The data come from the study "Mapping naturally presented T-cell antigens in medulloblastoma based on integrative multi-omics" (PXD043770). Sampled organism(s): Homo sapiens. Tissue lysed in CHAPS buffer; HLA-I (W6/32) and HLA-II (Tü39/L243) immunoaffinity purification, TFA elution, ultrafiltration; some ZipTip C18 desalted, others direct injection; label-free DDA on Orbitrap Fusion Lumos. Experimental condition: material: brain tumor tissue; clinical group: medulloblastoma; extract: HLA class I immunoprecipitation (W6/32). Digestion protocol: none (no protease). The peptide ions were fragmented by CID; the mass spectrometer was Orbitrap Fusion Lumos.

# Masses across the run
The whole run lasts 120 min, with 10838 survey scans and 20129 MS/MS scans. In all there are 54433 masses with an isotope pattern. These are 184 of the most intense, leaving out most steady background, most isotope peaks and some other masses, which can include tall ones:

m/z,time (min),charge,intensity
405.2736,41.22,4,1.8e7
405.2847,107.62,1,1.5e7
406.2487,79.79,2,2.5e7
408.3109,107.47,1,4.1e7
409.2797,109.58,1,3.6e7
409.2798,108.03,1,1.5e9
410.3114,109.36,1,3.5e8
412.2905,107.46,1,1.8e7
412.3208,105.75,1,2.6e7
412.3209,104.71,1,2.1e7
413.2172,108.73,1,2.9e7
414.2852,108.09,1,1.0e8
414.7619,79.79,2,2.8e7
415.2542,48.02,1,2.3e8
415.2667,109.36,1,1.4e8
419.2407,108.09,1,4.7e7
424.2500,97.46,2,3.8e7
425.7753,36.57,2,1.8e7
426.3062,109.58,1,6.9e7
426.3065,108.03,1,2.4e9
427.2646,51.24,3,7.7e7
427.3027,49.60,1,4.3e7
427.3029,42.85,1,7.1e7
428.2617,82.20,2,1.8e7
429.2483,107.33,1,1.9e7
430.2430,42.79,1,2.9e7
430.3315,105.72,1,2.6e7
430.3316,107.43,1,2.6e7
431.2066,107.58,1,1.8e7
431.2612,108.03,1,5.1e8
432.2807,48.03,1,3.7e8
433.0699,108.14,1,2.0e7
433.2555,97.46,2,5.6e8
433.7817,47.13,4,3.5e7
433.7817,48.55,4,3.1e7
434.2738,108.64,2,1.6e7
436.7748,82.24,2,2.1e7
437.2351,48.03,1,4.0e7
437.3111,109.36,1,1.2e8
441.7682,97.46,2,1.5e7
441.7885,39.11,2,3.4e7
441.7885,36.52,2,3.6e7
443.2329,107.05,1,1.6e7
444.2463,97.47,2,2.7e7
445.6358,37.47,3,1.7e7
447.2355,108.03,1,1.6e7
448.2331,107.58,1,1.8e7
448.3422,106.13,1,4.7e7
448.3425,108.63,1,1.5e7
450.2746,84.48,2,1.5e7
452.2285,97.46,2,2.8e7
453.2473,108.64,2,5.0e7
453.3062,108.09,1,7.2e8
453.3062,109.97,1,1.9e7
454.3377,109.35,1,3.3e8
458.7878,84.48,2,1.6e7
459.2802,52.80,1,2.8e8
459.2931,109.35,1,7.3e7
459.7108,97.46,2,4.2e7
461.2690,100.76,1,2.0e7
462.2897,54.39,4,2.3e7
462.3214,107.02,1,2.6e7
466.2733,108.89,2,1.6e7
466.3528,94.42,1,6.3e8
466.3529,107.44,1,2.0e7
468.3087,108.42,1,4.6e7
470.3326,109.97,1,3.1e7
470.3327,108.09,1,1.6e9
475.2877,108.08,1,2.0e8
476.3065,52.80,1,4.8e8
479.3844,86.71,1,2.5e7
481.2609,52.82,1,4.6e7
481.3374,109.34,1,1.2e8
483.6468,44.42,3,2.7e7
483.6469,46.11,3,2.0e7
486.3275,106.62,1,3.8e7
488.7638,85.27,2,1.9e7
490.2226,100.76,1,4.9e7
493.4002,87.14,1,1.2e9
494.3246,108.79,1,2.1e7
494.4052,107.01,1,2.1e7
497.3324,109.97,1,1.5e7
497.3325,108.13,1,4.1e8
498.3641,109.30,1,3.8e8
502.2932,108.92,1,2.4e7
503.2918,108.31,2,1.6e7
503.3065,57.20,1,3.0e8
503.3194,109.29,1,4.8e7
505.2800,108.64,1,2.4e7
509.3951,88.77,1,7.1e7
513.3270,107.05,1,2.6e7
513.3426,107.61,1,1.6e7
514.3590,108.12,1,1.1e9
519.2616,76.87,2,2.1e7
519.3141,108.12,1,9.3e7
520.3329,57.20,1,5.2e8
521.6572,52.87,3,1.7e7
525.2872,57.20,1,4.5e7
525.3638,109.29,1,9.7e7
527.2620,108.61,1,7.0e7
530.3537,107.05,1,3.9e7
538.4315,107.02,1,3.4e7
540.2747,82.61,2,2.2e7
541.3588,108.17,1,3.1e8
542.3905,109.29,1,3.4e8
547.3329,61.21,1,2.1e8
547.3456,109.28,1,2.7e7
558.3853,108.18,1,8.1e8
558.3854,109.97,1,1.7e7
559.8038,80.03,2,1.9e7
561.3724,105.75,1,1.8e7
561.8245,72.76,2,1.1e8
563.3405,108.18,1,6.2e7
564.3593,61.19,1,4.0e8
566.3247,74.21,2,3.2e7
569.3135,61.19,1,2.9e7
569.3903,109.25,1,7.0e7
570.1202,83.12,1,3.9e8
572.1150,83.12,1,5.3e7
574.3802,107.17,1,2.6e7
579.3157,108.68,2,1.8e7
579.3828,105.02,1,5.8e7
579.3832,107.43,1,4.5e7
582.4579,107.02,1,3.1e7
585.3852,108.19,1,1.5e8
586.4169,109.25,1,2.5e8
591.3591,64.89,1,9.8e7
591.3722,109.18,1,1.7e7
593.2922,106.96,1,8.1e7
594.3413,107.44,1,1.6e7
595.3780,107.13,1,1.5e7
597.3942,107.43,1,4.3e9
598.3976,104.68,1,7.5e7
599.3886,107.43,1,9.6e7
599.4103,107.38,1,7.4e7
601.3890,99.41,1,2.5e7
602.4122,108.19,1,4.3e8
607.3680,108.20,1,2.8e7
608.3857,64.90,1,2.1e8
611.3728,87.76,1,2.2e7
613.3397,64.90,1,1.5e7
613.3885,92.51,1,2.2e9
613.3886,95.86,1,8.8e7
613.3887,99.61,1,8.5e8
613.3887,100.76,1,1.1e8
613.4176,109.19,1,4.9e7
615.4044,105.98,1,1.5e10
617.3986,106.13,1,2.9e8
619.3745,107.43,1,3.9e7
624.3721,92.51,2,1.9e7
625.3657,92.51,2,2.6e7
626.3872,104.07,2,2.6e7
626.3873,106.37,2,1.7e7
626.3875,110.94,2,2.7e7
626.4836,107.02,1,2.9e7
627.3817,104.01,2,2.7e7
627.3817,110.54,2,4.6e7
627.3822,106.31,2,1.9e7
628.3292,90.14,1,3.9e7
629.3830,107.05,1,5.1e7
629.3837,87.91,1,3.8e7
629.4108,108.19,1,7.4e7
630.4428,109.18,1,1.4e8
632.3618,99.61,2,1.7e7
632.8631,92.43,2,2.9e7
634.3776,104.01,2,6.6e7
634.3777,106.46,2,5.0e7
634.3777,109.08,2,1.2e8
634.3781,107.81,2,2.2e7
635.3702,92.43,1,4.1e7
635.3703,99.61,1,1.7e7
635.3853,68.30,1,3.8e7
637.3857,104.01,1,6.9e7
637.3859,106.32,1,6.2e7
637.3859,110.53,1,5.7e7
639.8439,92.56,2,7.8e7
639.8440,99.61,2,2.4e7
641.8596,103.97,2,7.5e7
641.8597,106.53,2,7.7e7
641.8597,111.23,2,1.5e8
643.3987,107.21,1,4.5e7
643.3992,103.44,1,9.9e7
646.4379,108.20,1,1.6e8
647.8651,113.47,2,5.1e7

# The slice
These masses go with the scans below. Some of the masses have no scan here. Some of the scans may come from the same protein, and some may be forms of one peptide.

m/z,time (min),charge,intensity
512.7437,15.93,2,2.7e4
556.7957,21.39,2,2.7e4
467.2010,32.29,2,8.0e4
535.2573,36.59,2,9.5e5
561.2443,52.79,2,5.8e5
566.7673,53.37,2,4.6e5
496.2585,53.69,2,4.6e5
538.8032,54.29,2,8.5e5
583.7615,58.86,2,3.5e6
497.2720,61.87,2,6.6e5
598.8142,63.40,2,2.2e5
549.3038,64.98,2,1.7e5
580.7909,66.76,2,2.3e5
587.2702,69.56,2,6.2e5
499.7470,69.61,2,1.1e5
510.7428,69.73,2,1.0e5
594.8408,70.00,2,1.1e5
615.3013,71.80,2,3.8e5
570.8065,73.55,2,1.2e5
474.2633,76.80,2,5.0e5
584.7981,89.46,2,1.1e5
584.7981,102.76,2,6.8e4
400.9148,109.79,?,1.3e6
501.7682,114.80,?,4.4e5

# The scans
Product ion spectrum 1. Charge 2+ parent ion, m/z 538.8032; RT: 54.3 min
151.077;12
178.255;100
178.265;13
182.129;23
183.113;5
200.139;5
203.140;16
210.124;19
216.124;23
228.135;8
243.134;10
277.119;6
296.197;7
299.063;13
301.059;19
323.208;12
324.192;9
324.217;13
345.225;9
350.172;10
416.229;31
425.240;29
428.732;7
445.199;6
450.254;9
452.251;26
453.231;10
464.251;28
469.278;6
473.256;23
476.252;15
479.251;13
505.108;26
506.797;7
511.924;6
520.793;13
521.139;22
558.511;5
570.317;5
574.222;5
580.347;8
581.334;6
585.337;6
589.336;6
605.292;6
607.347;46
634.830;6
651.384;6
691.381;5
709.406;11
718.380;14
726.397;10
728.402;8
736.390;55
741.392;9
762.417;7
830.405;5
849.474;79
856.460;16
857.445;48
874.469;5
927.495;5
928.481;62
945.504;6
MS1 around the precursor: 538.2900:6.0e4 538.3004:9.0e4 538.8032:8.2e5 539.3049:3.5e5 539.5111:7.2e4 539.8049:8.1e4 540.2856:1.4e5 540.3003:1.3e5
What each peak is: y2 203.140, y4 479.251, y5 607.347, y6 736.390, y7 849.474, y7^2 425.240, b2 228.135, b7 874.469, b8 945.504, b8^2 473.256, y5-18 589.336, y6-18 718.380, b2-18 210.124, b3-18 323.208, b3-17 324.192, b4-18 452.251, b4-17 453.231, b5-18 580.347, b5-17 581.334, b6-17 728.402, b7-18 856.460, b7-17 857.445, b7-18^2 428.732, b8-18 927.495, b8-17 928.481, b8-18^2 464.251, a2 200.139, int IE 243.134, int FE 277.119, int KFEA 476.252
Candidate sequences: {"QVIEKFEAL": "99%"}
Source protein: Myosin phosphatase Rho-interacting protein (MPRIP, Q6WCQ1)

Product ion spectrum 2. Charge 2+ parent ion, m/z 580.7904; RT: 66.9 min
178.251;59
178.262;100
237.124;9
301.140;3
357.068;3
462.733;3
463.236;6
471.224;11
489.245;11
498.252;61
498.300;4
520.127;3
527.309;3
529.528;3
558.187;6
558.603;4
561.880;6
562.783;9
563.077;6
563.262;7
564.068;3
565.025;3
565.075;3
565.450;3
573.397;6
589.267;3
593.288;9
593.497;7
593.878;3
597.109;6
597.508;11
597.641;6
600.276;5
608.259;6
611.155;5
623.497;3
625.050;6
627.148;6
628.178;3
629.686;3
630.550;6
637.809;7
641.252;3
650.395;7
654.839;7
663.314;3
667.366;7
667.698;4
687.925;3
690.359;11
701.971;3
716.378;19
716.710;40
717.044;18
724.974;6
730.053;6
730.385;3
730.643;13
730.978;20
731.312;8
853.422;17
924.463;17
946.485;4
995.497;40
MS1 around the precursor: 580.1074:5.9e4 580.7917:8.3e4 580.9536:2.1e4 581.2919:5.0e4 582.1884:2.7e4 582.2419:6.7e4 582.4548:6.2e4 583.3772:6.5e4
What each peak is: y2 237.124, y4 471.224, y8 946.485, b6 690.359, b7 853.422, b8 924.463, b8^2 462.733, b9 995.497, b9^2 498.252, b9-18^2 489.245
Candidate sequences: {"DVFRATYAAF": "99%"}
Source protein: Centrosomal protein of 192 kDa (CEP192, Q8TEP8)

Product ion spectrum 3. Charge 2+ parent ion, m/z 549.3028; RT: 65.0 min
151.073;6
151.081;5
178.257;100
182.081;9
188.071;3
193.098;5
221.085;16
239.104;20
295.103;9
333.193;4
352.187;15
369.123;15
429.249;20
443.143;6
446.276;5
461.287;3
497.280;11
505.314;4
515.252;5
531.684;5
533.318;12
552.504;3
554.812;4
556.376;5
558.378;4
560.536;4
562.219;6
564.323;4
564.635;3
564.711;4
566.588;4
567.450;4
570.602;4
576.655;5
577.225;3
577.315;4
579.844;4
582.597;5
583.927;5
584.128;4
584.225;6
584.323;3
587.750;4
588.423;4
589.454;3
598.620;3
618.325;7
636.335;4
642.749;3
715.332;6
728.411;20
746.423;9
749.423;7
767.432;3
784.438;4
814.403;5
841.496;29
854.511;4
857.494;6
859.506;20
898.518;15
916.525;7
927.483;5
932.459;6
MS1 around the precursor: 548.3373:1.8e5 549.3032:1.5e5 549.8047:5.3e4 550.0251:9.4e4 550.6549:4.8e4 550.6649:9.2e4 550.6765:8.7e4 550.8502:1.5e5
What each peak is: y1 182.081, y2 239.104, y3 352.187, y4 515.252, y6 784.438, b6 746.423, b7 859.506, b8 916.525, b6-18 728.411, b7-18 841.496, b8-18 898.518
Candidate sequences: {"EAIRLYLGY": "99%"}
Source protein: Transmembrane protein 17 (TMEM17, Q86X19)

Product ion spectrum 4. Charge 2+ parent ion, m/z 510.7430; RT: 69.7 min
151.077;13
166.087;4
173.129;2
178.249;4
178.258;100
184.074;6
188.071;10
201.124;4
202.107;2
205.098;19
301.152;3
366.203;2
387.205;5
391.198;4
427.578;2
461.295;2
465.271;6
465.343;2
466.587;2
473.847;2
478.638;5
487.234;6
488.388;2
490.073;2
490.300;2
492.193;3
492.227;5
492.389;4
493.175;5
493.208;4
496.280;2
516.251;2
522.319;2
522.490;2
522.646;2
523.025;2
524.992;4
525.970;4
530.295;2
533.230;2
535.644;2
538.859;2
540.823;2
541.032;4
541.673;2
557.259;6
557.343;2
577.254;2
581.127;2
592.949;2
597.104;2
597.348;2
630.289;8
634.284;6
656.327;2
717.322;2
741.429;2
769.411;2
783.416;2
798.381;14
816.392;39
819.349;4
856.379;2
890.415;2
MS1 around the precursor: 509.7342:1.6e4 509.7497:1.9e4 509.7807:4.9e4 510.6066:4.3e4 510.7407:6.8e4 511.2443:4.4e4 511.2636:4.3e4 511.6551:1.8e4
What each peak is: y1 205.098, y3 391.198, y6 634.284, b2 201.124, b3 387.205, b4 516.251, b6 630.289, b7 717.322, b8 816.392, y5-18 487.234, b8-18 798.381, a2 173.129, int GGSV 301.152
Candidate sequences: {"TVWEGGSVW": "99%"}
Source protein: GRB10-interacting GYF protein 2 (GIGYF2, Q6Y7W6)

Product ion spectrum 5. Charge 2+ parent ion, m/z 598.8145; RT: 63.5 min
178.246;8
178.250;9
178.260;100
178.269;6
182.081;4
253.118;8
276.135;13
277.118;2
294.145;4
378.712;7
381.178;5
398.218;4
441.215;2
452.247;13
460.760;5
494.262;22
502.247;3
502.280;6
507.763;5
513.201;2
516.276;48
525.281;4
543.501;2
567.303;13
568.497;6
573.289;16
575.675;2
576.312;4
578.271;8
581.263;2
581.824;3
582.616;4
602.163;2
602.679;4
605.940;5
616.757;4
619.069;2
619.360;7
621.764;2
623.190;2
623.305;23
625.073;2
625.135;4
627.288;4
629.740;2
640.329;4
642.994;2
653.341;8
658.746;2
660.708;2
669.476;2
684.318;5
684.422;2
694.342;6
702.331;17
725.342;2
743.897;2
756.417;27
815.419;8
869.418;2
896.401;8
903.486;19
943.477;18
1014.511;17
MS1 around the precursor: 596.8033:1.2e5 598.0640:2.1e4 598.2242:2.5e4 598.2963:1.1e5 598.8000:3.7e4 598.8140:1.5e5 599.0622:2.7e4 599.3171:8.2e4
What each peak is: y2 294.145, y3 441.215, y4 578.271, y5 725.342, b5 619.360, b6 756.417, b6^2 378.712, b7 903.486, b7^2 452.247, b8^2 516.276, y2-18 276.135, y2-17 277.118, b8-17 1014.511, b8-17^2 507.763
Candidate sequences: {"TRLTFHFQF": "99%"}
Source protein: Sulfotransferase 1C4 (SULT1C4, O75897)
Probable second peptide in the scan: SVIDSAELQAY [z=2] - y1 182.081, y2 253.118, y3 381.178, y4 494.262, b6 573.289, y5 623.305, y6 694.342, b7 702.331, b8 815.419, y8 896.401, b9 943.477

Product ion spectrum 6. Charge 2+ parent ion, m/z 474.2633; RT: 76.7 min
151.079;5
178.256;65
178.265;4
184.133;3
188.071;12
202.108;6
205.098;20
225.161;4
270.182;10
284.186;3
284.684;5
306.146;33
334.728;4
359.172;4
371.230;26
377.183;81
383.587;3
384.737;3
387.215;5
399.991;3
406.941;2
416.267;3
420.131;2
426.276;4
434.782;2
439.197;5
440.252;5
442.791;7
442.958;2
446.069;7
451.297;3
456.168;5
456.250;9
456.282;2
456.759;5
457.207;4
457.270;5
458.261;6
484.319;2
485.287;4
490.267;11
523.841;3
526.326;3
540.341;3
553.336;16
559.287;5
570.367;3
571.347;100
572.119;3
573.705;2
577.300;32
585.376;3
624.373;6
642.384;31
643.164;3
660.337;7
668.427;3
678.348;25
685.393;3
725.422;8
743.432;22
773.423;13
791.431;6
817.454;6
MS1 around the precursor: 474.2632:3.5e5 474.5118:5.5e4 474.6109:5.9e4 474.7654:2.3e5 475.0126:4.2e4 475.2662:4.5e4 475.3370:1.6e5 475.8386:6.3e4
What each peak is: y1 205.098, y2 306.146, y3 377.183, y4 490.267, y5 577.300, y6 678.348, y7 791.431, b3 270.182, b4 371.230, b5 458.261, b6 571.347, b7 642.384, b8 743.432, y3-18 359.172, y5-18 559.287, y6-18 660.337, y7-18 773.423, b5-18 440.252, b6-18 553.336, b7-18 624.373, b8-18 725.422
Candidate sequences: {"GVITSLATW": "99%"}
Source protein: C-C chemokine receptor type 4 (CCR4, P51679)

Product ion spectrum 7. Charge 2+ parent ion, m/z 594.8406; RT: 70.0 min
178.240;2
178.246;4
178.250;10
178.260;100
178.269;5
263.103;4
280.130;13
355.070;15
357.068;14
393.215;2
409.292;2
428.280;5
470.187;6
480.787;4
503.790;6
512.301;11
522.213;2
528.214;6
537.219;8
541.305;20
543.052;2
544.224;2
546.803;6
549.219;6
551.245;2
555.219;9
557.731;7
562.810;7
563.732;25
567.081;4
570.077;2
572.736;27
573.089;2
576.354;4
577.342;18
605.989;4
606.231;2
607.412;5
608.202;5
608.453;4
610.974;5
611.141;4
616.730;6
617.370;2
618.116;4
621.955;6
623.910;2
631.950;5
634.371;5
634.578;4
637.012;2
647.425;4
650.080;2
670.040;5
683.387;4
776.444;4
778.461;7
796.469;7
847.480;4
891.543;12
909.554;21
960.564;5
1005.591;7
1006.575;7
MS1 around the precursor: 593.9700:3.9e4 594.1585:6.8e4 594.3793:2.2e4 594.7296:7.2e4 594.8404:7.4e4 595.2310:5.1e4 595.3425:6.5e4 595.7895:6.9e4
What each peak is: y2 280.130, y3 393.215, y6 776.444, y7 847.480, y8 960.564, y8^2 480.787, b6 683.387, b7 796.469, b8 909.554, b9^2 512.301, y2-17 263.103, b7-18 778.461, b8-18 891.543, b9-18 1005.591, b9-17 1006.575, b9-17^2 503.790
Candidate sequences: {"EVLANRLLNF": "99%"}
Source protein: DNA-dependent protein kinase catalytic subunit (PRKDC, P78527)

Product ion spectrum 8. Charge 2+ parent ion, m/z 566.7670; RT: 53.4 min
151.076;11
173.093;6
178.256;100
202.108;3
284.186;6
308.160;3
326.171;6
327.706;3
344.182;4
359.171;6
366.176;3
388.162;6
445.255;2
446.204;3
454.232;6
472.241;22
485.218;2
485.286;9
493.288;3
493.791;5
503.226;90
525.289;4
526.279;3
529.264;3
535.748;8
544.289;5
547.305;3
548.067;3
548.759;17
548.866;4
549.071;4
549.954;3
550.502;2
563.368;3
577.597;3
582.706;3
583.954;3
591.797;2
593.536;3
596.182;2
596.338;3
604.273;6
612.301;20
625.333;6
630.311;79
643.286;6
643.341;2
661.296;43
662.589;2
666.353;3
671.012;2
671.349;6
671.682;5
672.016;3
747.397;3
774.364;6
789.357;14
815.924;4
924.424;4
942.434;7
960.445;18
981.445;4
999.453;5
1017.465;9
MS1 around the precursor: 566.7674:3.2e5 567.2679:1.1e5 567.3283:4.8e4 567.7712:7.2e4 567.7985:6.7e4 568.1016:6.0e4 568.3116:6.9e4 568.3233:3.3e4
What each peak is: y2 173.093, y3 359.171, y4 446.204, y5 503.226, y6 604.273, y7 661.296, y8 789.357, b3 344.182, b4 472.241, b5 529.264, b6 630.311, b8 774.364, b9 960.445, b10 1017.465, y5-18 485.218, y7-18 643.286, b3-18 326.171, b4-18 454.232, b6-18 612.301, b9-18 942.434, b10-18 999.453, int GSWG 388.162
Candidate sequences: {"ETIQGTGSWGP": "99%"}
Source protein: Sentrin-specific protease 3 (SENP3, Q9H4L4)

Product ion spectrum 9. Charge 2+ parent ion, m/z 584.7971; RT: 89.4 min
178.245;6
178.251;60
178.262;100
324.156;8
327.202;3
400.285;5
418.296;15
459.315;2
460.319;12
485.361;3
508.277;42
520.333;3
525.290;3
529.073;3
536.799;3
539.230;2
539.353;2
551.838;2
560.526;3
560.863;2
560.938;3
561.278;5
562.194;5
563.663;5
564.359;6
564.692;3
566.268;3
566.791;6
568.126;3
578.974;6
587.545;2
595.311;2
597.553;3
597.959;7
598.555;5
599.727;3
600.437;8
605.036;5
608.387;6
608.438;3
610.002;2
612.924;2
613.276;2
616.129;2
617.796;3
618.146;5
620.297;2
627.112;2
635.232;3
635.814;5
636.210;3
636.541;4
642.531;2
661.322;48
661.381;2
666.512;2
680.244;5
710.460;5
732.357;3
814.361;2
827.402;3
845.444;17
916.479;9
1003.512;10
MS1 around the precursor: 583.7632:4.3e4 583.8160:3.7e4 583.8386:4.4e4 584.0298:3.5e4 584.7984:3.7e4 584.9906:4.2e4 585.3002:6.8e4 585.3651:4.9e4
What each peak is: y3 324.156, y5 508.277, y8 827.402, b6 661.322, b7 732.357, b8 845.444, b9 916.479, b10 1003.512
Candidate sequences: {"EVIDGFAIASF": "99%"}
Source protein: Fibrosin-1-like protein (FBRSL1, Q9HCM7)

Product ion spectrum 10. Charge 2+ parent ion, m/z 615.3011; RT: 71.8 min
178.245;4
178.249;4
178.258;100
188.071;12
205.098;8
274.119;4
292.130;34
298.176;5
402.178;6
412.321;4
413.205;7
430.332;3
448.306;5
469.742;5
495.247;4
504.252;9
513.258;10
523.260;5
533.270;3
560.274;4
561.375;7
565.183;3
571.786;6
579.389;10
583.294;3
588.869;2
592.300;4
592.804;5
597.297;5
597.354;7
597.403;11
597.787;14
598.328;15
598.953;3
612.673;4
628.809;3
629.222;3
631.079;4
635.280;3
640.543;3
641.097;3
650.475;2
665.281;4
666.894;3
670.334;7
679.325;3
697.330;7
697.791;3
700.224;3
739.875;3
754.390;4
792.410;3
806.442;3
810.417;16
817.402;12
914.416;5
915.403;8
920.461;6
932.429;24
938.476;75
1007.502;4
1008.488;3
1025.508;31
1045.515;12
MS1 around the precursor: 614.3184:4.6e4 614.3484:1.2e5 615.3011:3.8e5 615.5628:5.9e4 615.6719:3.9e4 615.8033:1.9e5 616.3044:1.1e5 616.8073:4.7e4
What each peak is: y1 205.098, y2 292.130, y4 533.270, y5 670.334, y6 817.402, y7 932.429, y8 1045.515, y8^2 523.260, y9^2 571.786, b3 298.176, b4 413.205, b5 560.274, b6 697.330, b7 810.417, b8 938.476, b8^2 469.742, b9 1025.508, b9^2 513.258, y2-18 274.119, y3-18 402.178, y7-18 914.416, y7-17 915.403, b6-18 679.325, b7-18 792.410, b8-18 920.461, b9-18 1007.502, b9-17 1008.488, b9-18^2 504.252
Candidate sequences: {"SPIDFHLQSW": "99%"}
Source protein: Centrosomal protein of 192 kDa (CEP192, Q8TEP8)

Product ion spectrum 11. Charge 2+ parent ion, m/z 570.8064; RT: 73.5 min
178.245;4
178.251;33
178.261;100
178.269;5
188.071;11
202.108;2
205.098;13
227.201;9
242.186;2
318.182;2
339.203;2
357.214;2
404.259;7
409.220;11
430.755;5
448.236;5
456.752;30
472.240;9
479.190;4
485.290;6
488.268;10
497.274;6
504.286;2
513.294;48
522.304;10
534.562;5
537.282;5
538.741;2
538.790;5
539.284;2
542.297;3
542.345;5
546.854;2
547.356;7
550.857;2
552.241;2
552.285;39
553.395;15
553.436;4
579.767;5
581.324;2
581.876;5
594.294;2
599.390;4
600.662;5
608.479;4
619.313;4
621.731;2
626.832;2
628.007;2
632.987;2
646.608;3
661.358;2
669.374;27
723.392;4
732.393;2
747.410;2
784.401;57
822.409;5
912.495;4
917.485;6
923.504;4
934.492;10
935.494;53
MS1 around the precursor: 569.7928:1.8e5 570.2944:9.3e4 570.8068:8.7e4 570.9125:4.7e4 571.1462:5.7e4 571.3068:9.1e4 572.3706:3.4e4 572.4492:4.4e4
What each peak is: y4 522.304, y5 669.374, y6 784.401, b4 357.214, b5 472.240, b6 619.313, b4-18 339.203
Candidate sequences: {"TVGVDFFSRL": "90%"}
Source protein: Ras-related protein Rab-39A (RAB39A, Q14964) (or a close relative)

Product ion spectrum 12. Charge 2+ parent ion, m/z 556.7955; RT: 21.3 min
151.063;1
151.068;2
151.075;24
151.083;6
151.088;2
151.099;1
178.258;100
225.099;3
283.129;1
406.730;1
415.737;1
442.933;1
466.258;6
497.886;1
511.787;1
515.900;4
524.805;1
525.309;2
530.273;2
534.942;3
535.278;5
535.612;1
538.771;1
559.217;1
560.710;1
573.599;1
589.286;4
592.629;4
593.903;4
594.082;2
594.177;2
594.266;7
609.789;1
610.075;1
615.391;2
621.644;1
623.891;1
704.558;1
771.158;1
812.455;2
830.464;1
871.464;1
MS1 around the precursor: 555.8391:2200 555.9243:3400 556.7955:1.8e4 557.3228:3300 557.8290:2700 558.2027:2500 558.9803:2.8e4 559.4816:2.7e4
What each peak is: y2 283.129, b2 225.099, b5 589.286, b7 830.464, b7^2 415.737, b8^2 466.258, y7-17 871.464, b7-18 812.455, b7-18^2 406.730
Candidate sequences: {"SHQHVKITY": "90%"}
Source protein: Vitamin K-dependent gamma-carboxylase (GGCX, P38435)

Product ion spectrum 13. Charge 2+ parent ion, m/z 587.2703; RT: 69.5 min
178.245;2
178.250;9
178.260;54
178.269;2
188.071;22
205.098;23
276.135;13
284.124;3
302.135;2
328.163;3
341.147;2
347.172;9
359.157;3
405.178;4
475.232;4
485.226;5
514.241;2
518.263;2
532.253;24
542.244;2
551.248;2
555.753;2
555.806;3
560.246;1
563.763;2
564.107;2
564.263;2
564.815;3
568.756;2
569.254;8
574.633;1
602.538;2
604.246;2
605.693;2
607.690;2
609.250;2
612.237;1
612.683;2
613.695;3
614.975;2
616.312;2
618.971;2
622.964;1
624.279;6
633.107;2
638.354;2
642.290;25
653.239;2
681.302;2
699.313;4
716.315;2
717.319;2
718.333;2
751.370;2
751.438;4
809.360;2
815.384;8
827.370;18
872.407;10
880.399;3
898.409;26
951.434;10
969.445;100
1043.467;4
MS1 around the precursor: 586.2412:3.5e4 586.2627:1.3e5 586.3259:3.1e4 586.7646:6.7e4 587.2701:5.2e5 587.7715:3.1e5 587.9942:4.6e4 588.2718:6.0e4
What each peak is: y1 205.098, y2 276.135, y3 347.172, y4 475.232, y5 532.253, y6 718.333, y7 815.384, y8 872.407, b3 302.135, b4 359.157, b6 642.290, b7 699.313, b8 827.370, b9 898.409, b10 969.445, b3-18 284.124, b4-18 341.147, b6-18 624.279, b7-18 681.302, b8-18 809.360, b9-18 880.399, b10-18 951.434, int GQAA 328.163
Candidate sequences: {"ETAGPWGQAAW": "99%"}
Source protein: Uncharacterized protein C15orf39 (C15orf39, Q6ZRI6)

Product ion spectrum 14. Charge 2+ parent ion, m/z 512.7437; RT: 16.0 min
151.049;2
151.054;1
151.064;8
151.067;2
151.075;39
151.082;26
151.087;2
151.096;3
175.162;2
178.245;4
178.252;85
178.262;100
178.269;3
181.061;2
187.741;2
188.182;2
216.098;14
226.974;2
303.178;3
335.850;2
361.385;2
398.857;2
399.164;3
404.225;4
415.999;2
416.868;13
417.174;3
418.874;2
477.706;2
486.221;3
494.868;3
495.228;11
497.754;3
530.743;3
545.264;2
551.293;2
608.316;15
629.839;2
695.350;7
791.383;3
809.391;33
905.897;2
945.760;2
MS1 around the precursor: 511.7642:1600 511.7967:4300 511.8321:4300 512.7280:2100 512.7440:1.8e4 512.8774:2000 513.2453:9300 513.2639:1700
What each peak is: y2 303.178, y3 404.225, y4 551.293, y5 608.316, y6 695.350, y7 809.391, b2 216.098, b4 417.174, y7-18 791.383, b4-18 399.164
Candidate sequences: {"SQNSGFTQR": "99%"}
Source protein: Solute carrier family 35 member F5 (SLC35F5, Q8WV83)

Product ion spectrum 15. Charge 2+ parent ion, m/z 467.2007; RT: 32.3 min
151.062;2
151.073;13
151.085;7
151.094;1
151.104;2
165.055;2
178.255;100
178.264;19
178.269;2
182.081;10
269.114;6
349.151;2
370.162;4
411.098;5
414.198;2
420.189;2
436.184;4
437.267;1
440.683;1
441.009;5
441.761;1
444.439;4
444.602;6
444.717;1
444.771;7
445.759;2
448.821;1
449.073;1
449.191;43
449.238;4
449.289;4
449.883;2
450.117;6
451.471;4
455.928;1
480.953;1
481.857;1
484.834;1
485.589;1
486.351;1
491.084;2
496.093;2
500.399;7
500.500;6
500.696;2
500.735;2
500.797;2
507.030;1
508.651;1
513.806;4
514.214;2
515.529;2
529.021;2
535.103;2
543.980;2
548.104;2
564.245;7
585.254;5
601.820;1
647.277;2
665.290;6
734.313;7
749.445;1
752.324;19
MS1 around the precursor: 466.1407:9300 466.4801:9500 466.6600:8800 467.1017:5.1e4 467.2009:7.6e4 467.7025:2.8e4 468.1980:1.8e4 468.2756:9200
What each peak is: y1 182.081, y2 269.114, y3 370.162, y5 514.214, y6 585.254, b3 349.151, b4 420.189, b6 564.245, b7 665.290, b8 752.324, b7-18 647.277, b8-18 734.313
Candidate sequences: {"QGYAGSTSY": "90%", "FNSQSTSY": "10%"}
Different peptides fit this precursor.
Source protein: Homeobox protein OTX2 (OTX2, P32243)

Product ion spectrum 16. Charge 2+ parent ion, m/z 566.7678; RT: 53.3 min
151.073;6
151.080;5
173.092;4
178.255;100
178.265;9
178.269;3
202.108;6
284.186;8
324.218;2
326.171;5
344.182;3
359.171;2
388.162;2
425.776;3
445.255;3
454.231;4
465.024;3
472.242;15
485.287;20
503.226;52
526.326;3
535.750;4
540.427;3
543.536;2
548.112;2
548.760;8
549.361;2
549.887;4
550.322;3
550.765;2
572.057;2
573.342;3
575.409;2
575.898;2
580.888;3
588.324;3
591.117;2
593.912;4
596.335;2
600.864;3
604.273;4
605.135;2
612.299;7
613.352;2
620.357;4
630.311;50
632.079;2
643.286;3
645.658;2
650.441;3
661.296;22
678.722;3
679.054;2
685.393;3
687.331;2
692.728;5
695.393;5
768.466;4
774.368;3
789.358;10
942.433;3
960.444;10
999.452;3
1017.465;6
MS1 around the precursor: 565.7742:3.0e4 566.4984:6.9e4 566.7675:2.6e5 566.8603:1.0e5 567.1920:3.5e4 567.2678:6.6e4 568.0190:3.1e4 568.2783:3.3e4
Same precursor as scan 8 and at about the same time. Recurring here: that scan's b9, b10, y2, y3, y5, y6, y7 and y8.
What each peak is: y2 173.092, y3 359.171, y5 503.226, y6 604.273, y7 661.296, y8 789.358, b3 344.182, b4 472.242, b6 630.311, b7 687.331, b8 774.368, b9 960.444, b10 1017.465, y7-18 643.286, b3-18 326.171, b4-18 454.231, b6-18 612.299, b9-18 942.433, b10-18 999.452, int GSWG 388.162
Candidate sequences: {"ETIQGTGSWGP": "99%"}
Source protein: Sentrin-specific protease 3 (SENP3, Q9H4L4)

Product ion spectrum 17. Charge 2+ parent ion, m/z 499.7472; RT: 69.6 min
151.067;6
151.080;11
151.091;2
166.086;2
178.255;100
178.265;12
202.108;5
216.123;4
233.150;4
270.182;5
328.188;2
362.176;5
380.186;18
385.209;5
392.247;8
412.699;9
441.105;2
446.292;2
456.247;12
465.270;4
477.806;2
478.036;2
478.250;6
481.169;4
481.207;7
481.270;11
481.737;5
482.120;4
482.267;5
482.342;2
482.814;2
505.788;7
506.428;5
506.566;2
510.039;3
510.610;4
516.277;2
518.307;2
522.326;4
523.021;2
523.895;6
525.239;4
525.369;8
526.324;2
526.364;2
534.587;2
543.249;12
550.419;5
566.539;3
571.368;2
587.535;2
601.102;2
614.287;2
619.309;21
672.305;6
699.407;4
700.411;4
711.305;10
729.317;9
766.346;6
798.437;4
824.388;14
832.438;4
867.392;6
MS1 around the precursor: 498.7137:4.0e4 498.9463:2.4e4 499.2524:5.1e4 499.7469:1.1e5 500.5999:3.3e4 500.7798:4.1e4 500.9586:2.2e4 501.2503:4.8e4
What each peak is: y2 233.150, y3 380.186, y4 543.249, y5 614.287, y6 729.317, b3 270.182, b4 385.209, b5 456.247, b6 619.309, b7 766.346, b8 867.392, y3-18 362.176, y4-18 525.239, y6-18 711.305, y7-18 824.388, int VID 328.188
Candidate sequences: {"GVIDAYM(+15.99)TL": "99%"}
Source protein: DNA-dependent protein kinase catalytic subunit (PRKDC, P78527)

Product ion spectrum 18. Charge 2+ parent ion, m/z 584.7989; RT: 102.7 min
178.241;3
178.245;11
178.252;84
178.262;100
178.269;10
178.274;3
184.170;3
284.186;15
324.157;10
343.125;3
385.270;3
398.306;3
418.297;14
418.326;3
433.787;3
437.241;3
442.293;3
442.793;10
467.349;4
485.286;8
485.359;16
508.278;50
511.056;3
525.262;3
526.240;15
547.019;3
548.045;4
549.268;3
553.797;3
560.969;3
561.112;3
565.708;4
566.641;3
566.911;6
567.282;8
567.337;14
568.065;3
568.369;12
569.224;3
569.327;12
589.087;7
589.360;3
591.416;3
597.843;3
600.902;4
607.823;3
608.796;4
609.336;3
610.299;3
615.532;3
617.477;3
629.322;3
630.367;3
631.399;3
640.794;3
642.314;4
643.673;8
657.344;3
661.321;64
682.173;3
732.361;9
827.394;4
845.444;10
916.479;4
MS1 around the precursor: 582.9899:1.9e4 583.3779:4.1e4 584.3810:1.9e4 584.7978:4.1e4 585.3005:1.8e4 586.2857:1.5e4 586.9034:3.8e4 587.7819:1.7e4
The same precursor as scan 9, but 13 min later. Shared peaks include that scan's b6, b7, b8, b9, y3, y5 and y8.
What each peak is: y3 324.157, y4 437.241, y5 508.278, y8 827.394, b6 661.321, b7 732.361, b8 845.444, b9 916.479
Candidate sequences: {"EVIDGFAIASF": "99%"}
Source protein: Fibrosin-1-like protein (FBRSL1, Q9HCM7)

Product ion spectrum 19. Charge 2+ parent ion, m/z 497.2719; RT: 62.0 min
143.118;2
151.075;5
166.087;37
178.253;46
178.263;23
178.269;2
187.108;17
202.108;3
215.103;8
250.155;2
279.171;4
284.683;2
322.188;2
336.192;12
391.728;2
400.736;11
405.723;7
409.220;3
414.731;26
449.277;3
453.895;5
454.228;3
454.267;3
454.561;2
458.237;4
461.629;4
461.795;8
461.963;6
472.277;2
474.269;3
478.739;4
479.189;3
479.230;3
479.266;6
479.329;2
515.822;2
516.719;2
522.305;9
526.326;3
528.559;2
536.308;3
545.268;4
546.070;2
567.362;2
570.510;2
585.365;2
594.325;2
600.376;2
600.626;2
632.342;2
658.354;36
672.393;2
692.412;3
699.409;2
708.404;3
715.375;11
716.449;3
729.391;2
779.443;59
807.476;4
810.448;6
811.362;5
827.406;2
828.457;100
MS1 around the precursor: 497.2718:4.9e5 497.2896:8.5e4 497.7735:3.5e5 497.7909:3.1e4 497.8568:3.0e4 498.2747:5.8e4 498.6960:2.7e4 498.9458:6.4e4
What each peak is: y1 166.087, y2 279.171, y3 336.192, y4 449.277, y5 536.308, y6 692.412, y7 779.443, b2 215.103, b4 458.237, b5 545.268, b6 658.354, b7 715.375, b8 828.457, b8^2 414.731, b8-18 810.448, a2 187.108
Candidate sequences: {"DVSRSIGLF": "99%"}
Source protein: Vitamin K-dependent gamma-carboxylase (GGCX, P38435)
Probable second peptide in the scan: SVVSVISRF [z=2] - y2 322.188, y3 409.220, b5 472.277, y4 522.305, b6 585.365, b7 672.393, y6 708.404, y7 807.476

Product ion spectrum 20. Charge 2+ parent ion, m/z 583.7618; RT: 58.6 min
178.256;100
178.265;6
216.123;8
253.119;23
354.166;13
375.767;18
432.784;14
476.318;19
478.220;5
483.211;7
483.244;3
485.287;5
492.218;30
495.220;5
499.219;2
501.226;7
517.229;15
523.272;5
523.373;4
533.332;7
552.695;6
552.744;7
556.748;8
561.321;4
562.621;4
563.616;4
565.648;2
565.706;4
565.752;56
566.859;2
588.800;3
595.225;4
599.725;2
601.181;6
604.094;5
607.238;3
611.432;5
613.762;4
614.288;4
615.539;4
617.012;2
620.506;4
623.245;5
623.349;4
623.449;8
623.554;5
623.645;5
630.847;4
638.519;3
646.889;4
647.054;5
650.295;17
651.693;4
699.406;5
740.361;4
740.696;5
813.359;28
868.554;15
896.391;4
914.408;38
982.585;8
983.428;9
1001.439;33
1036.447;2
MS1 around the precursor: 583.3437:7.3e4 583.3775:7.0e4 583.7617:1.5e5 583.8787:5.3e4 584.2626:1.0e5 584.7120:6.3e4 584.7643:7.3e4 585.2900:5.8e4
What each peak is: y2 253.119, y3 354.166, y4 517.229, b5 650.295, b6 813.359, b7 914.408, b8 1001.439, b8^2 501.226, y4-18 499.219, b7-18 896.391, b8-18 983.428, b8-18^2 492.218
Candidate sequences: {"THTYFYTSF": "99%"}
Source protein: Signal peptide peptidase (HM13, Q8TCT9)

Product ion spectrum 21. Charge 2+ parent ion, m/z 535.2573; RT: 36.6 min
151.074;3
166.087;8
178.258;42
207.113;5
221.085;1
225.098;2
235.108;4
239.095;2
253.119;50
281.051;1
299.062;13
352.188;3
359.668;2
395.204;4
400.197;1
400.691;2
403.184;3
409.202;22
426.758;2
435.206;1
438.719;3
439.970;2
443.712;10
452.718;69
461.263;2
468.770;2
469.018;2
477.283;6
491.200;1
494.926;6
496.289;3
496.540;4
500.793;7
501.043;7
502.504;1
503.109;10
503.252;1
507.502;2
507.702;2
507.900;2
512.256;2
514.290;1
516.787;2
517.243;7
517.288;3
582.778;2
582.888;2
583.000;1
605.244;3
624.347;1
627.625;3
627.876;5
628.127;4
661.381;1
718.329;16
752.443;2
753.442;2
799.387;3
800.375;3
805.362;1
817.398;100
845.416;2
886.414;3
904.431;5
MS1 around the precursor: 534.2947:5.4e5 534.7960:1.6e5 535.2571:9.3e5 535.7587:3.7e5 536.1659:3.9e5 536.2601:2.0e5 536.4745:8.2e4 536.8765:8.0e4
What each peak is: y1 166.087, y2 253.119, y3 352.188, y7 845.416, b2 225.098, b4 491.200, b5 605.244, b6 718.329, b6^2 359.668, b7 817.398, b7^2 409.202, b8 904.431, b8^2 452.718, y2-18 235.108, b7-18 799.387, b7-17 800.375, b7-18^2 400.197, b7-17^2 400.691, b8-18 886.414, b8-18^2 443.712
Candidate sequences: {"SHHENLVSF": "99%"}
Source protein: Twisted gastrulation protein homolog 1 (TWSG1, Q9GZX9)

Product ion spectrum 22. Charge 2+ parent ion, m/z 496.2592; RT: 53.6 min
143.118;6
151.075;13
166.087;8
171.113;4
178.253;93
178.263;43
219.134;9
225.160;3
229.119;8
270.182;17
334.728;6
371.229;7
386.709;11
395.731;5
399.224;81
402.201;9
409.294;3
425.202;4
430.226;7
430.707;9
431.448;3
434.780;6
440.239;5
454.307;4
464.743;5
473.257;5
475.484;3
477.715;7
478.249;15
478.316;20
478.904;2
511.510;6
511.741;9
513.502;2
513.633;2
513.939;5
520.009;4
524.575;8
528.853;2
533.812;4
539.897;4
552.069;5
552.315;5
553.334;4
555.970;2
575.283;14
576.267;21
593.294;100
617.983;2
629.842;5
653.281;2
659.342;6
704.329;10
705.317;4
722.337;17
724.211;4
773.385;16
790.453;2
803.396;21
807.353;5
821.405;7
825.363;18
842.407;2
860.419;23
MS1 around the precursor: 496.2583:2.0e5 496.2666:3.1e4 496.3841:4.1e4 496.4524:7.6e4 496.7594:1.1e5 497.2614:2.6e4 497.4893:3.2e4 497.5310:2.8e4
What each peak is: y2 219.134, y5 593.294, y6 722.337, y7 821.405, b2 171.113, b3 270.182, b4 399.224, b6 659.342, b7 773.385, b8 860.419, y5-18 575.283, y5-17 576.267, y6-18 704.329, y6-17 705.317, y7-18 803.396, b8-18 842.407, a2 143.118, a4 371.229, int VE 229.119
Candidate sequences: {"AVVEPYNSI": "99%"}
Source protein: Tubulin alpha-1A chain (TUBA1A, Q71U36) (or a close relative)

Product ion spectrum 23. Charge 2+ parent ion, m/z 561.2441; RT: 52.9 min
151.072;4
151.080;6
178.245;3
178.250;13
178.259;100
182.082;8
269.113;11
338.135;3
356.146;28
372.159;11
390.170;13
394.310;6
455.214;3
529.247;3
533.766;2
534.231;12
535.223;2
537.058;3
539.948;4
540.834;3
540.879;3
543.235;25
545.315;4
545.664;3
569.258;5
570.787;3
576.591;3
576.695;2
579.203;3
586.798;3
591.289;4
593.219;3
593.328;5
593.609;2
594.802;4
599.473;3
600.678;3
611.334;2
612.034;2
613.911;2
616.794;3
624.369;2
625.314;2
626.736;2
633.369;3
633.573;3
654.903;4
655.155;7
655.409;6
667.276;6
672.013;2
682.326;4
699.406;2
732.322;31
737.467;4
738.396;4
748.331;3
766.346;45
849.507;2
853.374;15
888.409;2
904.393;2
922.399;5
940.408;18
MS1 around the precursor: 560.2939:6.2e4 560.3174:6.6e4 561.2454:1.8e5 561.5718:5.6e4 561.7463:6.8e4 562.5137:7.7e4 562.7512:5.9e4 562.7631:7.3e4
What each peak is: y1 182.082, y2 269.113, y3 356.146, y4 455.214, y6 569.258, y7 732.322, b3 390.170, b6 667.276, b7 766.346, b8 853.374, b9 940.408, y3-18 338.135, b3-18 372.159, b4-18 535.223, b7-18 748.331, b9-18 922.399, precursor-64^2 529.247
Candidate sequences: {"ELM(+15.99)YGGVSSY": "99%"}
Source protein: Partitioning defective 3 homolog (PARD3, Q8TEW0)

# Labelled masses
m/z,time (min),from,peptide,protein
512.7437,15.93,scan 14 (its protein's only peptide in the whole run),SQNSGFTQR,SLC35F5 (rests on one peptide)
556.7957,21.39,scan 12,SHQHVKITY,GGCX
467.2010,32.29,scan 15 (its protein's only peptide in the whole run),QGYAGSTSY,OTX2 (rests on one peptide)
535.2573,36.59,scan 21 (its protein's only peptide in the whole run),SHHENLVSF,TWSG1 (rests on one peptide)
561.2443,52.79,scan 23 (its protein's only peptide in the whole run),ELM(+15.99)YGGVSSY,PARD3 (rests on one peptide)
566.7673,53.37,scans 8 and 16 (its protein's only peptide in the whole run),ETIQGTGSWGP,SENP3 (rests on one peptide)
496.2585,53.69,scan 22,AVVEPYNSI,TUBA1A (or a close relative)
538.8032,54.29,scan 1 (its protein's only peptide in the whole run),QVIEKFEAL,MPRIP (rests on one peptide)
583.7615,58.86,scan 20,THTYFYTSF,HM13
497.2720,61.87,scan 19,DVSRSIGLF,GGCX
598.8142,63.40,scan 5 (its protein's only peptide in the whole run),TRLTFHFQF,SULT1C4 (rests on one peptide)
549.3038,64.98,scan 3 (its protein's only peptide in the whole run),EAIRLYLGY,TMEM17 (rests on one peptide)
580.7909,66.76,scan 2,DVFRATYAAF,CEP192
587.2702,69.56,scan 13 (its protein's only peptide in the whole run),ETAGPWGQAAW,C15orf39 (rests on one peptide)
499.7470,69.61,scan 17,GVIDAYM(+15.99)TL,PRKDC
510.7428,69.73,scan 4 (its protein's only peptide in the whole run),TVWEGGSVW,GIGYF2 (rests on one peptide)
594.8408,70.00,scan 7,EVLANRLLNF,PRKDC
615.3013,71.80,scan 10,SPIDFHLQSW,CEP192
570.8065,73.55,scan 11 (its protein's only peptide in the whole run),TVGVDFFSRL,RAB39A (or a close relative) (rests on one peptide)
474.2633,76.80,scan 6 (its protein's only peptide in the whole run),GVITSLATW,CCR4 (rests on one peptide)
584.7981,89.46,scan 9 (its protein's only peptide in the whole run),EVIDGFAIASF,FBRSL1 (rests on one peptide)
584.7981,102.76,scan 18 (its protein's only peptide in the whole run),EVIDGFAIASF,FBRSL1 (rests on one peptide)
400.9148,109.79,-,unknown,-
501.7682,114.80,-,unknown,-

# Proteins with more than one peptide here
- Scans 2 and 10: 2 peptides of Centrosomal protein of 192 kDa (CEP192, Q8TEP8). These scans cover residues 157-166 and 2324-2333 of its 2537 residues.
- Scans 7 and 17: 2 peptides of DNA-dependent protein kinase catalytic subunit (PRKDC, P78527). These scans cover residues 2209-2218 and 3408-3416 of its 4128 residues.
- Scans 12 and 19: 2 peptides of Vitamin K-dependent gamma-carboxylase (GGCX, P38435). These scans cover residues 273-281 and 407-415 of its 758 residues.